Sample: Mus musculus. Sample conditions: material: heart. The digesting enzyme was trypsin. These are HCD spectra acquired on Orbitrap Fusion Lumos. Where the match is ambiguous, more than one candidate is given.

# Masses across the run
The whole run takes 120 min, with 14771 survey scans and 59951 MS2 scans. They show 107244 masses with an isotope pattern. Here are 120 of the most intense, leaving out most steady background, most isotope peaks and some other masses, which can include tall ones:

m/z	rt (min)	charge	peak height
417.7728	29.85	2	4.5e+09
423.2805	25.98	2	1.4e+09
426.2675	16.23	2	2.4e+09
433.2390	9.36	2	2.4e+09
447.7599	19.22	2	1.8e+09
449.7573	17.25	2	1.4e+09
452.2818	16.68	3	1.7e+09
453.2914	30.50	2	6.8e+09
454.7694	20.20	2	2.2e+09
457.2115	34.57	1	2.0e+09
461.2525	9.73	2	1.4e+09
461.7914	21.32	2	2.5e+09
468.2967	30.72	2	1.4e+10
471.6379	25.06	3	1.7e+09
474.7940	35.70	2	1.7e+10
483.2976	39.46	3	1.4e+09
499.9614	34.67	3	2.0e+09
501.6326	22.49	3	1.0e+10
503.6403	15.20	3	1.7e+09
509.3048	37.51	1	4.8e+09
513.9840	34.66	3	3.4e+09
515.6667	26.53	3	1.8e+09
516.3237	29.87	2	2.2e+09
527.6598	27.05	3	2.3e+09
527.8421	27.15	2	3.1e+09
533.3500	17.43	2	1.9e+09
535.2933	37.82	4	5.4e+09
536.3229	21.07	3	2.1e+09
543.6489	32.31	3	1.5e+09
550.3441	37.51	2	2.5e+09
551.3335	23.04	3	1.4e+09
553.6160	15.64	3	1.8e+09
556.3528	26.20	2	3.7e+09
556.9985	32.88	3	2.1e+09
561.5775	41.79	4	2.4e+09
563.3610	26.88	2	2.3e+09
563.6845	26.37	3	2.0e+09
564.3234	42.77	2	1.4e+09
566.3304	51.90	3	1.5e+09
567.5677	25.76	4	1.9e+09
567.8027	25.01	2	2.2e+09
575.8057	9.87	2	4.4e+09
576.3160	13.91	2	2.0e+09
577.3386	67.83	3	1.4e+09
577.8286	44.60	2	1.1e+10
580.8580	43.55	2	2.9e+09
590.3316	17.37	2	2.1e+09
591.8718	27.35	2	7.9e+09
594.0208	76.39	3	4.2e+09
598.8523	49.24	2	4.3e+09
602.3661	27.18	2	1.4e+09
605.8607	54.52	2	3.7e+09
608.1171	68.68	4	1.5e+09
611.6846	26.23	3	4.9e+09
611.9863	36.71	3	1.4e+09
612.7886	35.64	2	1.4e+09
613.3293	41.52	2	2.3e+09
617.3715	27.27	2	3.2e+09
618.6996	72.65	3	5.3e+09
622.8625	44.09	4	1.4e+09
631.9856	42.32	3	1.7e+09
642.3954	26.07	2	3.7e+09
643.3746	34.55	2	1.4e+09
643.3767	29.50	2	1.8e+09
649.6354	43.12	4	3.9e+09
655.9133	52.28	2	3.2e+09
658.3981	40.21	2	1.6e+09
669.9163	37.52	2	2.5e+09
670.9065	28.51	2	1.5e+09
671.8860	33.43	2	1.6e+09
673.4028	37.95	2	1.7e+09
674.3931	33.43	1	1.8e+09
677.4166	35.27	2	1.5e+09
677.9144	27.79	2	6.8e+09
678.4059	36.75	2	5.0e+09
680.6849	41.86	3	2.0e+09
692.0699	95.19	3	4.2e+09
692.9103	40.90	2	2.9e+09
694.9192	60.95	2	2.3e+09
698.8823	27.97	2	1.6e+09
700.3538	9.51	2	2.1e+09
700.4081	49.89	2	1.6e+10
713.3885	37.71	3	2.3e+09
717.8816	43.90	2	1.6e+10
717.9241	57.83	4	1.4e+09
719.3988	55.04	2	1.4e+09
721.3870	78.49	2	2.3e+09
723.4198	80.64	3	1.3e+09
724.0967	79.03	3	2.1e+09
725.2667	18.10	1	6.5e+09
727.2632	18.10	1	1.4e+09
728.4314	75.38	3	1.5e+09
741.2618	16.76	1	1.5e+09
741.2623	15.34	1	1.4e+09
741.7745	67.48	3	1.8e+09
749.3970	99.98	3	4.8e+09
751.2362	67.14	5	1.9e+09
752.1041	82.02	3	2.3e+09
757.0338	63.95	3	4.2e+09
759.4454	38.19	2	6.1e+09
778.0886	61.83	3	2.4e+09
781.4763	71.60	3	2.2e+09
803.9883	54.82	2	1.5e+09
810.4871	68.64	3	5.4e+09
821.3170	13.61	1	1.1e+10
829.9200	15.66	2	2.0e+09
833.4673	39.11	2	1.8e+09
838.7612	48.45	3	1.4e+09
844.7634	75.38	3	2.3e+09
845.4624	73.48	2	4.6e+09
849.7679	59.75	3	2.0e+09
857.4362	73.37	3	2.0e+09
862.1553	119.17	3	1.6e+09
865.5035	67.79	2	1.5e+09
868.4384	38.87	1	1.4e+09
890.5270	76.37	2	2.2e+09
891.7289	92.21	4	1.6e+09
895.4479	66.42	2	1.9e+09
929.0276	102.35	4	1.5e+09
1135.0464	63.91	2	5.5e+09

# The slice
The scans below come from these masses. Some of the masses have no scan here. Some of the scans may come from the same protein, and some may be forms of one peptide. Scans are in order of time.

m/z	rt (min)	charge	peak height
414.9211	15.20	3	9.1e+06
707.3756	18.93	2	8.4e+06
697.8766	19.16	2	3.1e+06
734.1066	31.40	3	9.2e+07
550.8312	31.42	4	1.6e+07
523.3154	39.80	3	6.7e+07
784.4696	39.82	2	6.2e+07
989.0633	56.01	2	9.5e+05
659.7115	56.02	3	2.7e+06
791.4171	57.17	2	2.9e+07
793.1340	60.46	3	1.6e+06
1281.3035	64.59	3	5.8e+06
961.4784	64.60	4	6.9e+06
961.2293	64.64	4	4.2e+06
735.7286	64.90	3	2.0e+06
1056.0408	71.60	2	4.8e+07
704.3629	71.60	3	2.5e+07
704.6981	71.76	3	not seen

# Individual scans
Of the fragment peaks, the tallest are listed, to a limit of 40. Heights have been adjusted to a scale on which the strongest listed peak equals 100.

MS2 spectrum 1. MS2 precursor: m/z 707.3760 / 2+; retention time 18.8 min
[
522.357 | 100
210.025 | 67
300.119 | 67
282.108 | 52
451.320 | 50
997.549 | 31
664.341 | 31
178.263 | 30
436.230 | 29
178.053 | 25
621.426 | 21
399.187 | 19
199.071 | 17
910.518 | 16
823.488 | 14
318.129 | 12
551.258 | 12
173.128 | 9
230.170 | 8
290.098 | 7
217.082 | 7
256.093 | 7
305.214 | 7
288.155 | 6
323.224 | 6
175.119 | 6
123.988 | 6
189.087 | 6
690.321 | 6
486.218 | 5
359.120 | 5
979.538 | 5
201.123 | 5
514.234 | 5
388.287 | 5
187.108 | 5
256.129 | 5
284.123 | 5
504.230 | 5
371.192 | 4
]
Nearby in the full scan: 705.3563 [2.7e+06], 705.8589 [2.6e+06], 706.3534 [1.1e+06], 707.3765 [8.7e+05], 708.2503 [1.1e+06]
Top candidate: DTTVSSDSVAK(+304.21)
ID confidence: very high, 99%
From: Titin (Ttn, A2ASS6)
Assigned peaks:
451.320 → y1
522.357 → y2
621.426 → y3
823.488 → y5
910.518 → y6
997.549 → y7
217.082 → b2
318.129 → b3
504.230 → b5
979.538 → y7-H2O
199.071 → b2-H2O
300.119 → b3-H2O
399.187 → b4-H2O
486.218 → b5-H2O
189.087 → a2
173.128 → internal TV-CO
187.108 → internal VS
201.123 → internal TV
288.155 → internal TVS
290.098 → internal SSD
305.214 → tag ion

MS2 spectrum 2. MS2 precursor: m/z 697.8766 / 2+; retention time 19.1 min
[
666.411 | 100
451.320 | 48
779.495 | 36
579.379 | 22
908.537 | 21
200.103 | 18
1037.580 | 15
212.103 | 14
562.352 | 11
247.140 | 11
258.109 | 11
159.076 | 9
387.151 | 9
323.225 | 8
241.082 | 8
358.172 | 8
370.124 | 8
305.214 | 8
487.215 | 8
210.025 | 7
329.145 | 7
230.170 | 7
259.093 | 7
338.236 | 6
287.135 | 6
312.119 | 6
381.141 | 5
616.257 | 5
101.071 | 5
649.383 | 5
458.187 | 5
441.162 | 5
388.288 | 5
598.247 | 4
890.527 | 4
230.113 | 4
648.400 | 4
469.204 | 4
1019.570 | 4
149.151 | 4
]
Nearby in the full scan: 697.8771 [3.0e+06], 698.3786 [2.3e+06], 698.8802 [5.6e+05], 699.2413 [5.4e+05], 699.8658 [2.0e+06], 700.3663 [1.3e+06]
Top candidate: ASAQEEISQK(+304.21)
ID confidence: very high, 99%
From: Titin (Ttn, A2ASS6)
Assigned peaks:
451.320 → y1
579.379 → y2
666.411 → y3
779.495 → y4
908.537 → y5
1037.580 → y6
159.076 → b2
230.113 → b3
358.172 → b4
487.215 → b5
616.257 → b6
562.352 → y2-NH3
648.400 → y3-H2O
649.383 → y3-NH3
890.527 → y5-H2O
1019.570 → y6-H2O
212.103 → b3-H2O
469.204 → b5-H2O
598.247 → b6-H2O
200.103 → internal AQ
241.082 → internal EE-H2O
258.109 → internal QE
259.093 → internal EE
287.135 → internal SAQ
329.145 → internal AQE
387.151 → internal QEE
458.187 → internal AQEE
101.071 → immonium Q
305.214 → tag ion

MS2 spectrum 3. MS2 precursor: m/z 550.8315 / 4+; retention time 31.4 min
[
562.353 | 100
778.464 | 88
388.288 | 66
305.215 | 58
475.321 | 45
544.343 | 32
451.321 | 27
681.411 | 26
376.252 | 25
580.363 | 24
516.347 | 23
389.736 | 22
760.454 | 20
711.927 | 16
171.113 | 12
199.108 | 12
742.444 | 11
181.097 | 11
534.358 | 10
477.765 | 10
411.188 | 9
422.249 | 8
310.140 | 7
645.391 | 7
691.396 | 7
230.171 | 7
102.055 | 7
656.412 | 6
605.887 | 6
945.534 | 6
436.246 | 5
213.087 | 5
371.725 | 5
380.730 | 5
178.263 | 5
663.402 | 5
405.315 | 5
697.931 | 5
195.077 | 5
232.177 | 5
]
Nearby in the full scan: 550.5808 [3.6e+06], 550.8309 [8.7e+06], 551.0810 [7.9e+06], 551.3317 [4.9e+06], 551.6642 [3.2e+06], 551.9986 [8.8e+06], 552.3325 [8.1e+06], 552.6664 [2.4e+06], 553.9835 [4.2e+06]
Top candidate: (+304.21)-AVSPTETK(+304.21)PTEK(+304.21)
ID confidence: very high, 99%
From: Titin (Ttn, A2ASS6)
Assigned peaks:
451.321 → y1
580.363 → y2
681.411 → y3
778.464 → y4
389.736 → y4++
605.887 → y5++
656.412 → y6++
376.252 → b1
475.321 → b2
562.353 → b3
760.454 → b5
711.927 → b8++
663.402 → y3-H2O
380.730 → y4-H2O++
544.343 → b3-H2O
742.444 → b5-H2O
534.358 → a3
171.113 → internal PT-CO
181.097 → internal PT-H2O
199.108 → internal PT
102.055 → immonium E
305.215 → tag ion

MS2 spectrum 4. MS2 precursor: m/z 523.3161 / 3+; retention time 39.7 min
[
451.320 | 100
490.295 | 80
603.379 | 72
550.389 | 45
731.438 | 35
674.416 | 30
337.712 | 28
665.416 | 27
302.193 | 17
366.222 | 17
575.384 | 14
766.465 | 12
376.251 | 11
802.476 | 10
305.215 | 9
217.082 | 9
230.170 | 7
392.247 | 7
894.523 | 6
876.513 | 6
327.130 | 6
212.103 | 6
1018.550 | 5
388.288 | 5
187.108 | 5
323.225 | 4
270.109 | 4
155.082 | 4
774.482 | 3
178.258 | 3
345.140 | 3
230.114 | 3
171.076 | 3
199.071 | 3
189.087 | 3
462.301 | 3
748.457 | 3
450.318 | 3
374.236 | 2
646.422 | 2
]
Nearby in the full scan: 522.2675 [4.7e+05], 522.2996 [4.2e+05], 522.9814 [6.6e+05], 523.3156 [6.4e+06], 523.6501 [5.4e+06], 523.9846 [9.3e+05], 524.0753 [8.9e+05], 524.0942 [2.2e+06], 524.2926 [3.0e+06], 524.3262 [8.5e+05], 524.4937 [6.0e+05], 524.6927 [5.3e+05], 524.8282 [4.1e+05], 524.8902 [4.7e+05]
Top candidate: (+304.21)-ANIAGATDVK(+304.21)
ID confidence: very high, 99%
From: Titin (Ttn, A2ASS6)
Assigned peaks:
451.320 → y1
550.389 → y2
665.416 → y3
766.465 → y4
894.523 → y6
376.251 → b1
490.295 → b2
603.379 → b3
674.416 → b4
731.438 → b5
802.476 → b6
1018.550 → b8
748.457 → y4-H2O
876.513 → y6-H2O
462.301 → a2
575.384 → a3
646.422 → a4
774.482 → a6
189.087 → internal TD-CO
199.071 → internal TD-H2O
212.103 → internal GAT-H2O
217.082 → internal TD
230.114 → internal GAT
345.140 → internal GATD
305.215 → tag ion

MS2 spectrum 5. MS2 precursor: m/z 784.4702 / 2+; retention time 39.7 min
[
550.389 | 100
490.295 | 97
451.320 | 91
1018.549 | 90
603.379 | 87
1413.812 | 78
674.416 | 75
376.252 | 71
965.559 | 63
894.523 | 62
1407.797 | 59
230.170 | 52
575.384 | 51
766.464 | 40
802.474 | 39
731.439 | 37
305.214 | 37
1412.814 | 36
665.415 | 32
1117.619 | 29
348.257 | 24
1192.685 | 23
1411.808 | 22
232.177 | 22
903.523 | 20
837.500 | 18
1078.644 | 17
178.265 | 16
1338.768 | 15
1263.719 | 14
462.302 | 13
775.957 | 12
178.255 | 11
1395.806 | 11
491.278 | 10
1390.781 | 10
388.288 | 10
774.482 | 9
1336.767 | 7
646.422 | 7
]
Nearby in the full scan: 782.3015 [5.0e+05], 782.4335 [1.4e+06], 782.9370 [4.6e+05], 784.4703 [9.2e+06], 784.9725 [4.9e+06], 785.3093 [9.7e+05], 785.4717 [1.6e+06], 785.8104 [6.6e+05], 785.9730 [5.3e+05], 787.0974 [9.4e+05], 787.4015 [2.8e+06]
The same neutral mass as scan 4, at another charge and at about the same time. The peaks in common include that scan's b5, b6, b8, y1, y2, y3, y4 and y6.
Top candidate: (+304.21)-ANIAGATDVK(+304.21)
ID confidence: very high, 99%
From: Titin (Ttn, A2ASS6)
Assigned peaks:
451.320 → y1
550.389 → y2
665.415 → y3
766.464 → y4
837.500 → y5
894.523 → y6
965.559 → y7
1078.644 → y8
1192.685 → y9
376.252 → b1
490.295 → b2
603.379 → b3
674.416 → b4
731.439 → b5
802.474 → b6
903.523 → b7
1018.549 → b8
1117.619 → b9
348.257 → a1
462.302 → a2
575.384 → a3
646.422 → a4
774.482 → a6
775.957 → parent-NH3++
305.214 → tag ion

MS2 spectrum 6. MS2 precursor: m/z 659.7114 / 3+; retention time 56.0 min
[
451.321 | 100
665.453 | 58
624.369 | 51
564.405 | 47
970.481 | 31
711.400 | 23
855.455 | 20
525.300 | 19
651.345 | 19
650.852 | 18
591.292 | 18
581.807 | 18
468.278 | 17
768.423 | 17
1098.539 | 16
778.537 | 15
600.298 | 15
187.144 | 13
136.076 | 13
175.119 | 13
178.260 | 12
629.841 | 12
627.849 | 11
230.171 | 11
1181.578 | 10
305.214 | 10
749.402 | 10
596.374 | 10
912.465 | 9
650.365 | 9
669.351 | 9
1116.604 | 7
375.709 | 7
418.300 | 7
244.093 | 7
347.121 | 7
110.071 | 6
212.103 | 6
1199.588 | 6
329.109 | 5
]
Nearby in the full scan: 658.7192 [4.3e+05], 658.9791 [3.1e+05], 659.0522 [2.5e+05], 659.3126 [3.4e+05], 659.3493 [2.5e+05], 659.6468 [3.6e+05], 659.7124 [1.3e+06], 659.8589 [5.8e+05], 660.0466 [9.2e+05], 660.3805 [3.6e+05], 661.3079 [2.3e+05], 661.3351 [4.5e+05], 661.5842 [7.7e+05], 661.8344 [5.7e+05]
Top candidate: (+304.21)-YGVSGSDQTLTIK(+304.21)
ID confidence: very high, 99%
From: Titin (Ttn, A2ASS6)
Assigned peaks:
451.321 → y1
564.405 → y2
665.453 → y3
778.537 → y4
468.278 → b1
525.300 → b2
624.369 → b3
711.400 → b4
768.423 → b5
855.455 → b6
970.481 → b7
1098.539 → b8
1199.588 → b9
1181.578 → b9-H2O
596.374 → a3
244.093 → internal DQ
347.121 → internal SGSD
136.076 → immonium Y
305.214 → tag ion

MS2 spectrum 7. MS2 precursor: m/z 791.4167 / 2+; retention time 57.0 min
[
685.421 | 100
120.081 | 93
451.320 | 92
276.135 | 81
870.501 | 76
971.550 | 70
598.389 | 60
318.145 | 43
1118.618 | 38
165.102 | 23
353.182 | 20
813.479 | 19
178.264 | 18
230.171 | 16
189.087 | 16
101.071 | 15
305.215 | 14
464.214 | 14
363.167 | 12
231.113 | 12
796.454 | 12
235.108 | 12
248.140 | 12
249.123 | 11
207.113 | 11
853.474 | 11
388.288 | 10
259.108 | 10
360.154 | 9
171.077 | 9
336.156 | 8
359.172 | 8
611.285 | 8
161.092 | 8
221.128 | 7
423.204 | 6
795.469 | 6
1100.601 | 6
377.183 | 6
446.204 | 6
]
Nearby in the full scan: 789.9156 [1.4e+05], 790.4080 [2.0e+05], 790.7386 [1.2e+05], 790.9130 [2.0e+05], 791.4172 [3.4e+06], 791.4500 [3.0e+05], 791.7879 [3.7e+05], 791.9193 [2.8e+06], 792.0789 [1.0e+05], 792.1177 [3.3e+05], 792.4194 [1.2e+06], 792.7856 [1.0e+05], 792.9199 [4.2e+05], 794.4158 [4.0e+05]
Top candidate: TSFQFTGQSFK(+304.21)
ID confidence: very high, 99%
From: Titin (Ttn, A2ASS6)
Assigned peaks:
451.320 → y1
598.389 → y2
685.421 → y3
813.479 → y4
870.501 → y5
971.550 → y6
1118.618 → y7
189.087 → b2
336.156 → b3
464.214 → b4
611.285 → b5
795.469 → y4-H2O
796.454 → y4-NH3
853.474 → y5-NH3
1100.601 → y7-H2O
171.077 → b2-H2O
318.145 → b3-H2O
446.204 → b4-H2O
161.092 → a2
207.113 → internal SF-CO
221.128 → internal FT-CO
231.113 → internal FT-H2O
235.108 → internal SF
248.140 → internal FQ-CO
249.123 → internal FT
276.135 → internal FQ
359.172 → internal QFT-H2O
363.167 → internal SFQ
377.183 → internal QFT
423.204 → internal FQF
101.071 → immonium Q
120.081 → immonium F
305.215 → tag ion

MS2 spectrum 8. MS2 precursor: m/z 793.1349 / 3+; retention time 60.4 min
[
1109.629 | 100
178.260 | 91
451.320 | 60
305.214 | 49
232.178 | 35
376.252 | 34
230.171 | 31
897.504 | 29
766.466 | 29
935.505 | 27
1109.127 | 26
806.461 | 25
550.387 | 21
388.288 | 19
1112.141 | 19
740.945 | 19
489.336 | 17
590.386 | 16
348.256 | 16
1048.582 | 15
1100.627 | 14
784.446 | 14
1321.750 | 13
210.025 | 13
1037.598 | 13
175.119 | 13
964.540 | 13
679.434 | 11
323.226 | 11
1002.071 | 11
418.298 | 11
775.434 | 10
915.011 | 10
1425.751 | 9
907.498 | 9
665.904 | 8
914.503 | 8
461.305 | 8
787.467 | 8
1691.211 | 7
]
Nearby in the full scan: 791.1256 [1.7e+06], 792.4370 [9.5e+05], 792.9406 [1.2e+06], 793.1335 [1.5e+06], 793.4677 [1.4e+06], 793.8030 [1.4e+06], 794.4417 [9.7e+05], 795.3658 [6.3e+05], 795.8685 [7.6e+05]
Top candidate: (+304.21)-ALTSEEIK(+304.21)MSEVK(+304.21)
ID confidence: very high, 99%
From: Titin (Ttn, A2ASS6)
Assigned peaks:
451.320 → y1
550.387 → y2
679.434 → y3
766.466 → y4
897.504 → y5
376.252 → b1
489.336 → b2
590.386 → b3
806.461 → b5
935.505 → b6
1048.582 → b7
740.945 → b8++
914.503 → b11++
348.256 → a1
787.467 → parent-NH3+++
305.214 → tag ion
915.011 → b11++ M+1

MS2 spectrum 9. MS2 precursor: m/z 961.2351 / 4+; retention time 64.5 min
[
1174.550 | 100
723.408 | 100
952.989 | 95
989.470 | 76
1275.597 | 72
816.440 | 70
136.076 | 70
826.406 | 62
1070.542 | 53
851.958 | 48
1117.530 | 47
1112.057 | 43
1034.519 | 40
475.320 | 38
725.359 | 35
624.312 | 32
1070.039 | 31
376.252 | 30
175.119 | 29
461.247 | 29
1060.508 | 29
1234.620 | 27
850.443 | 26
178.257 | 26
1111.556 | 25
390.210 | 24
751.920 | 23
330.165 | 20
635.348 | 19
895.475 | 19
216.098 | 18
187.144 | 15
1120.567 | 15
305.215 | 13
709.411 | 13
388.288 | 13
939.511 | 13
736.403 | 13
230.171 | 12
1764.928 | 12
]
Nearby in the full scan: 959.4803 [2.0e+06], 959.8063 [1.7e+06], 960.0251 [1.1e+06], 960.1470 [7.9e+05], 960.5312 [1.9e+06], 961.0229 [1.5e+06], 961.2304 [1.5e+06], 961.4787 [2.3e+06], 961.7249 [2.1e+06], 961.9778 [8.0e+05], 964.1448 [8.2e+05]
Top candidate: (+304.21)-AVC(+57.02)TNYK(+304.21)GEASDYATLDVTGGAYTTYASQR
ID confidence: high, 90%
From: Titin (Ttn, A2ASS6)
Assigned peaks:
175.119 → y1
390.210 → y3
461.247 → y4
624.312 → y5
725.359 → y6
826.406 → y7
989.470 → y8
1060.508 → y9
1117.530 → y10
1174.550 → y11
1275.597 → y12
376.252 → b1
475.320 → b2
635.348 → b3
736.403 → b4
850.443 → b5
723.408 → b7++
751.920 → b8++
816.440 → b9++
851.958 → b10++
895.475 → b11++
952.989 → b12++
1034.519 → b13++
1070.039 → b14++
1120.567 → b15++
1234.620 → b17++
1111.556 → b15-H2O++
1112.057 → b15-NH3++
216.098 → internal TN
330.165 → internal TLD
136.076 → immonium Y
305.215 → tag ion
1070.542 → b14++ M+1

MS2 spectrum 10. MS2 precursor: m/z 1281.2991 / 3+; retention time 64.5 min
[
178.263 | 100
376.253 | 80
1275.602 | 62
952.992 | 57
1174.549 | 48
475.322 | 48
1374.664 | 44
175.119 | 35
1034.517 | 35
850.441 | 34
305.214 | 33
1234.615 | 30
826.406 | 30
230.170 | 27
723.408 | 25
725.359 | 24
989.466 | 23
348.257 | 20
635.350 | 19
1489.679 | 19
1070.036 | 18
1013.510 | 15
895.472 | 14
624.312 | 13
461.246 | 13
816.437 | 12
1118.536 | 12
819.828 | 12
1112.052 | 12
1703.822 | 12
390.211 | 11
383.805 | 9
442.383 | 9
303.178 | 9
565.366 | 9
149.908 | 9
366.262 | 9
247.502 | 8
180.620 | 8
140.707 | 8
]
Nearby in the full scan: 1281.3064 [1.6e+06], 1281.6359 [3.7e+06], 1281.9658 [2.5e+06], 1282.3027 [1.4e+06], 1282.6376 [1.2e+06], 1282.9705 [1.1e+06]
The same neutral mass as scan 9, in a different charge state and at about the same time. Recurring here: scan 9's y3, y4, y5, y6, y7, y8, y11 and y12.
Top candidate: (+304.21)-AVC(+57.02)TNYK(+304.21)GEASDYATLDVTGGAYTTYASQR
ID confidence: very high, 99%
From: Titin (Ttn, A2ASS6)
Assigned peaks:
175.119 → y1
303.178 → y2
390.211 → y3
461.246 → y4
624.312 → y5
725.359 → y6
826.406 → y7
989.466 → y8
1174.549 → y11
1275.602 → y12
1374.664 → y13
1489.679 → y14
1703.822 → y16
376.253 → b1
475.322 → b2
635.350 → b3
850.441 → b5
1013.510 → b6
723.408 → b7++
816.437 → b9++
895.472 → b11++
952.992 → b12++
1034.517 → b13++
1070.036 → b14++
1234.615 → b17++
1112.052 → b15-NH3++
348.257 → a1
305.214 → tag ion

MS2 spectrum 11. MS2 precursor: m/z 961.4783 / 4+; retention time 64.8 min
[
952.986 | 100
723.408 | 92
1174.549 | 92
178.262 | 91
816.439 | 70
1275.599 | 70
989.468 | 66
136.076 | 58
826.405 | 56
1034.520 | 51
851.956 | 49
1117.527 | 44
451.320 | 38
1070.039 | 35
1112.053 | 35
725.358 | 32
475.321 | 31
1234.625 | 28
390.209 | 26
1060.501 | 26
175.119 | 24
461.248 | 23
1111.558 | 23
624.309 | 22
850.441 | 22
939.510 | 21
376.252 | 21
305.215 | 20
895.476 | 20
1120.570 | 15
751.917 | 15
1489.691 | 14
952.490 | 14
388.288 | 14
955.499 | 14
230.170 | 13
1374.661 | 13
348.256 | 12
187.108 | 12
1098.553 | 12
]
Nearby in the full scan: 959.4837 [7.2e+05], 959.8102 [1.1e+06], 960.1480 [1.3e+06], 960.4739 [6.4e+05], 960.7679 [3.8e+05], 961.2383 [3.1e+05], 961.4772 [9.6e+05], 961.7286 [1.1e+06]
Top candidate: (+304.21)-AVC(+57.02)TNYK(+304.21)GEASDYATLDVTGGAYTTYASQR at M+1
ID confidence: very high, 99%
From: Titin (Ttn, A2ASS6)
Assigned peaks:
175.119 → y1
390.209 → y3
461.248 → y4
624.309 → y5
725.358 → y6
826.405 → y7
989.468 → y8
1060.501 → y9
1117.527 → y10
1174.549 → y11
1275.599 → y12
1374.661 → y13
1489.691 → y14
376.252 → b1
475.321 → b2
850.441 → b5
723.408 → b7++
751.917 → b8++
816.439 → b9++
851.956 → b10++
895.476 → b11++
952.986 → b12++
1034.520 → b13++
1070.039 → b14++
1120.570 → b15++
1234.625 → b17++
1111.558 → b15-H2O++
1112.053 → b15-NH3++
348.256 → a1
136.076 → immonium Y
305.215 → tag ion

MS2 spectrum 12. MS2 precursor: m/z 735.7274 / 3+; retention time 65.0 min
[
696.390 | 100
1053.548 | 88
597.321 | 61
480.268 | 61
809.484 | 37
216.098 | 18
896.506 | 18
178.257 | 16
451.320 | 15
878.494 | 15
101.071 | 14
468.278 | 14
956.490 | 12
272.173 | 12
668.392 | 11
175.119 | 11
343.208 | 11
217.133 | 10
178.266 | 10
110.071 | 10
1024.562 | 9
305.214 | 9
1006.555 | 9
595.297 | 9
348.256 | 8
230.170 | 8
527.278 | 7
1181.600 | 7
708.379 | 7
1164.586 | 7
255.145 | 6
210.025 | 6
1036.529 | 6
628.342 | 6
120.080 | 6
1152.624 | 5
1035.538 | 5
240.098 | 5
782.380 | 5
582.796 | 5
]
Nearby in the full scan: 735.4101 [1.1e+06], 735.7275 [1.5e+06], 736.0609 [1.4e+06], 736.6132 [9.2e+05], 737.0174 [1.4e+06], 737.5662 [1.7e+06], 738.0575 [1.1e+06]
Top candidate: (+304.21)-YEVLSQQPFTLDHAPR
ID confidence: very high, 99%
From: Titin (Ttn, A2ASS6)
Assigned peaks:
175.119 → y1
272.173 → y2
343.208 → y3
480.268 → y4
595.297 → y5
708.379 → y6
956.490 → y8
1053.548 → y9
527.278 → y9++
1181.600 → y10
468.278 → b1
597.321 → b2
696.390 → b3
896.506 → b5
1024.562 → b6
1152.624 → b7
255.145 → y2-NH3
1035.538 → y9-H2O
1036.529 → y9-NH3
1164.586 → y10-NH3
582.796 → y10-NH3++
878.494 → b5-H2O
1006.555 → b6-H2O
668.392 → a3
216.098 → internal SQ
101.071 → immonium Q
110.071 → immonium H
120.080 → immonium F
305.214 → tag ion

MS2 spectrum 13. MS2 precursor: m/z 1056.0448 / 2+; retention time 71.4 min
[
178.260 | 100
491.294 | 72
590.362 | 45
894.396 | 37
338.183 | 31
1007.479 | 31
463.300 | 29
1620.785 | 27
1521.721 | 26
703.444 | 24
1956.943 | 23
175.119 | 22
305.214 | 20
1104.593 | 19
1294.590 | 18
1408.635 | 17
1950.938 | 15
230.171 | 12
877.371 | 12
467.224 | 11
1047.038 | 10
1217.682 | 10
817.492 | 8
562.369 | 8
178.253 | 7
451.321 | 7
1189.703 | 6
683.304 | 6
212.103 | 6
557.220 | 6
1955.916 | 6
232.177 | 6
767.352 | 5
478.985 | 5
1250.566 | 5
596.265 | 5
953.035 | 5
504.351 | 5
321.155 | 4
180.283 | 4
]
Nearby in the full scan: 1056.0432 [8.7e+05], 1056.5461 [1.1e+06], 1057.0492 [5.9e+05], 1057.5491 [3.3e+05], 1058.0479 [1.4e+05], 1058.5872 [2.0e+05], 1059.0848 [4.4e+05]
Top candidate: (+304.21)-WVLNGTELPNSEEYR
ID confidence: very high, 99%
From: Titin (Ttn, A2ASS6)
Assigned peaks:
175.119 → y1
338.183 → y2
467.224 → y3
596.265 → y4
683.304 → y5
894.396 → y7
1007.479 → y8
1294.590 → y11
1408.635 → y12
1521.721 → y13
1620.785 → y14
491.294 → b1
590.362 → b2
703.444 → b3
817.492 → b4
1104.593 → b7
1217.682 → b8
321.155 → y2-NH3
877.371 → y7-NH3
463.300 → a1
562.369 → a2
1047.038 → parent-H2O++
212.103 → internal PN
557.220 → internal PNSEE
305.214 → tag ion

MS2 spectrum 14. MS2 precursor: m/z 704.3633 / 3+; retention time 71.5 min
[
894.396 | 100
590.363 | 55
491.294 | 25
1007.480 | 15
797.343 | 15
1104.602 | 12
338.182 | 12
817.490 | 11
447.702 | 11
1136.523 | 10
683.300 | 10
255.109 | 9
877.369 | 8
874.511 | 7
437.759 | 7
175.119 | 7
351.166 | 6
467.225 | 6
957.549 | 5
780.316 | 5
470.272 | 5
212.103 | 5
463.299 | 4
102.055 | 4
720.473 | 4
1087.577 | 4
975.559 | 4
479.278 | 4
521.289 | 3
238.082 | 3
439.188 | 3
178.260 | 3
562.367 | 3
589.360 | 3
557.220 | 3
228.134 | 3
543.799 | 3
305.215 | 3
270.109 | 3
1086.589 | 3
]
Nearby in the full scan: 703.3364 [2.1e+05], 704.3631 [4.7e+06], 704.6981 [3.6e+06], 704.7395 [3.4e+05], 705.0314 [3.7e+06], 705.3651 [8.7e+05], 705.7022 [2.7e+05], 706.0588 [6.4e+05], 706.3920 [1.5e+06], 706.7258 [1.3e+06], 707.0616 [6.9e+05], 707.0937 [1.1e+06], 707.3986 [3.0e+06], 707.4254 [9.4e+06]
The same neutral mass as scan 13, at another charge and at about the same time. The peaks in common include scan 13's b4, b7, y1, y2, y3, y5, y7 and y8.
Top candidate: (+304.21)-WVLNGTELPNSEEYR
ID confidence: very high, 99%
From: Titin (Ttn, A2ASS6)
Assigned peaks:
175.119 → y1
338.182 → y2
467.225 → y3
683.300 → y5
797.343 → y6
894.396 → y7
447.702 → y7++
1007.480 → y8
1136.523 → y9
491.294 → b1
590.363 → b2
817.490 → b4
874.511 → b5
975.559 → b6
1104.602 → b7
780.316 → y6-NH3
877.369 → y7-NH3
439.188 → y7-NH3++
957.549 → b6-H2O
1086.589 → b7-H2O
1087.577 → b7-NH3
463.299 → a1
562.367 → a2
212.103 → internal PN
228.134 → internal LN
557.220 → internal PNSEE
102.055 → immonium E
305.215 → tag ion

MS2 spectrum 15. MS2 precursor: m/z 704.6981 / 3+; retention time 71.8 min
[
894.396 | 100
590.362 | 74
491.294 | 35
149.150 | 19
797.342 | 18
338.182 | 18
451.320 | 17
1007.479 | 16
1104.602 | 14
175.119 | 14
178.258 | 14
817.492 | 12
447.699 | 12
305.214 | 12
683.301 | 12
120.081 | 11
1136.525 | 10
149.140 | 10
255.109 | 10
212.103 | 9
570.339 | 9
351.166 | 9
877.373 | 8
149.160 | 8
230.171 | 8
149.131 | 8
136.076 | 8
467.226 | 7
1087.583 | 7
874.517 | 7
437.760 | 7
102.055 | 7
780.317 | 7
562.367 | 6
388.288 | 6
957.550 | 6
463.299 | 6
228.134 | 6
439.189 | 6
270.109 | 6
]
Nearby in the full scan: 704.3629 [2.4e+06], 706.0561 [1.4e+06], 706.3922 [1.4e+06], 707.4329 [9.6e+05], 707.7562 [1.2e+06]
Top candidate: (+304.21)-WVLNGTELPNSEEYR at M+1
ID confidence: very high, 99%
From: Titin (Ttn, A2ASS6)
Assigned peaks:
175.119 → y1
338.182 → y2
467.226 → y3
683.301 → y5
797.342 → y6
894.396 → y7
447.699 → y7++
1007.479 → y8
1136.525 → y9
491.294 → b1
590.362 → b2
817.492 → b4
874.517 → b5
1104.602 → b7
780.317 → y6-NH3
877.373 → y7-NH3
439.189 → y7-NH3++
957.550 → b6-H2O
1087.583 → b7-NH3
463.299 → a1
562.367 → a2
212.103 → internal PN
228.134 → internal LN
102.055 → immonium E
136.076 → immonium Y
305.214 → tag ion

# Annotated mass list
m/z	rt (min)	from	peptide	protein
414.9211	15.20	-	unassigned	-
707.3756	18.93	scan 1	DTTVSSDSVAK(+304.21)	Ttn
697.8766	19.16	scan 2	ASAQEEISQK(+304.21)	Ttn
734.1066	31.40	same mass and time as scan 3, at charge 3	(+304.21)-AVSPTETK(+304.21)PTEK(+304.21)	Ttn
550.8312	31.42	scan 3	(+304.21)-AVSPTETK(+304.21)PTEK(+304.21)	Ttn
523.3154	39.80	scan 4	(+304.21)-ANIAGATDVK(+304.21)	Ttn
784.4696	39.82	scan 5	(+304.21)-ANIAGATDVK(+304.21)	Ttn
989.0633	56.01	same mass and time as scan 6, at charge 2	(+304.21)-YGVSGSDQTLTIK(+304.21)	Ttn
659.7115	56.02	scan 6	(+304.21)-YGVSGSDQTLTIK(+304.21)	Ttn
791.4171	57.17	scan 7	TSFQFTGQSFK(+304.21)	Ttn
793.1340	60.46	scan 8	(+304.21)-ALTSEEIK(+304.21)MSEVK(+304.21)	Ttn
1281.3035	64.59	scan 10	(+304.21)-AVC(+57.02)TNYK(+304.21)GEASDYATLDVTGGAYTTYASQR	Ttn
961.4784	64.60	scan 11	(+304.21)-AVC(+57.02)TNYK(+304.21)GEASDYATLDVTGGAYTTYASQR at M+1	Ttn
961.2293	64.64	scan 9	(+304.21)-AVC(+57.02)TNYK(+304.21)GEASDYATLDVTGGAYTTYASQR	Ttn
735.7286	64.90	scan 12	(+304.21)-YEVLSQQPFTLDHAPR	Ttn
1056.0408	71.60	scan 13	(+304.21)-WVLNGTELPNSEEYR	Ttn
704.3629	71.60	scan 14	(+304.21)-WVLNGTELPNSEEYR	Ttn
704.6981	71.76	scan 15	(+304.21)-WVLNGTELPNSEEYR at M+1	Ttn

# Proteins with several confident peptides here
- Scans 1, 2, 3, 4, 5, 6, 7, 8, 9, 10, 11, 12, 13, 14 and 15: 10 peptides of Titin (Ttn, A2ASS6). These scans cover residues 34149-34164, 34235-34264, 34486-34497, 34591-34601, 34649-34659, 34755-34777 and 34849-34886 of its 35213 residues.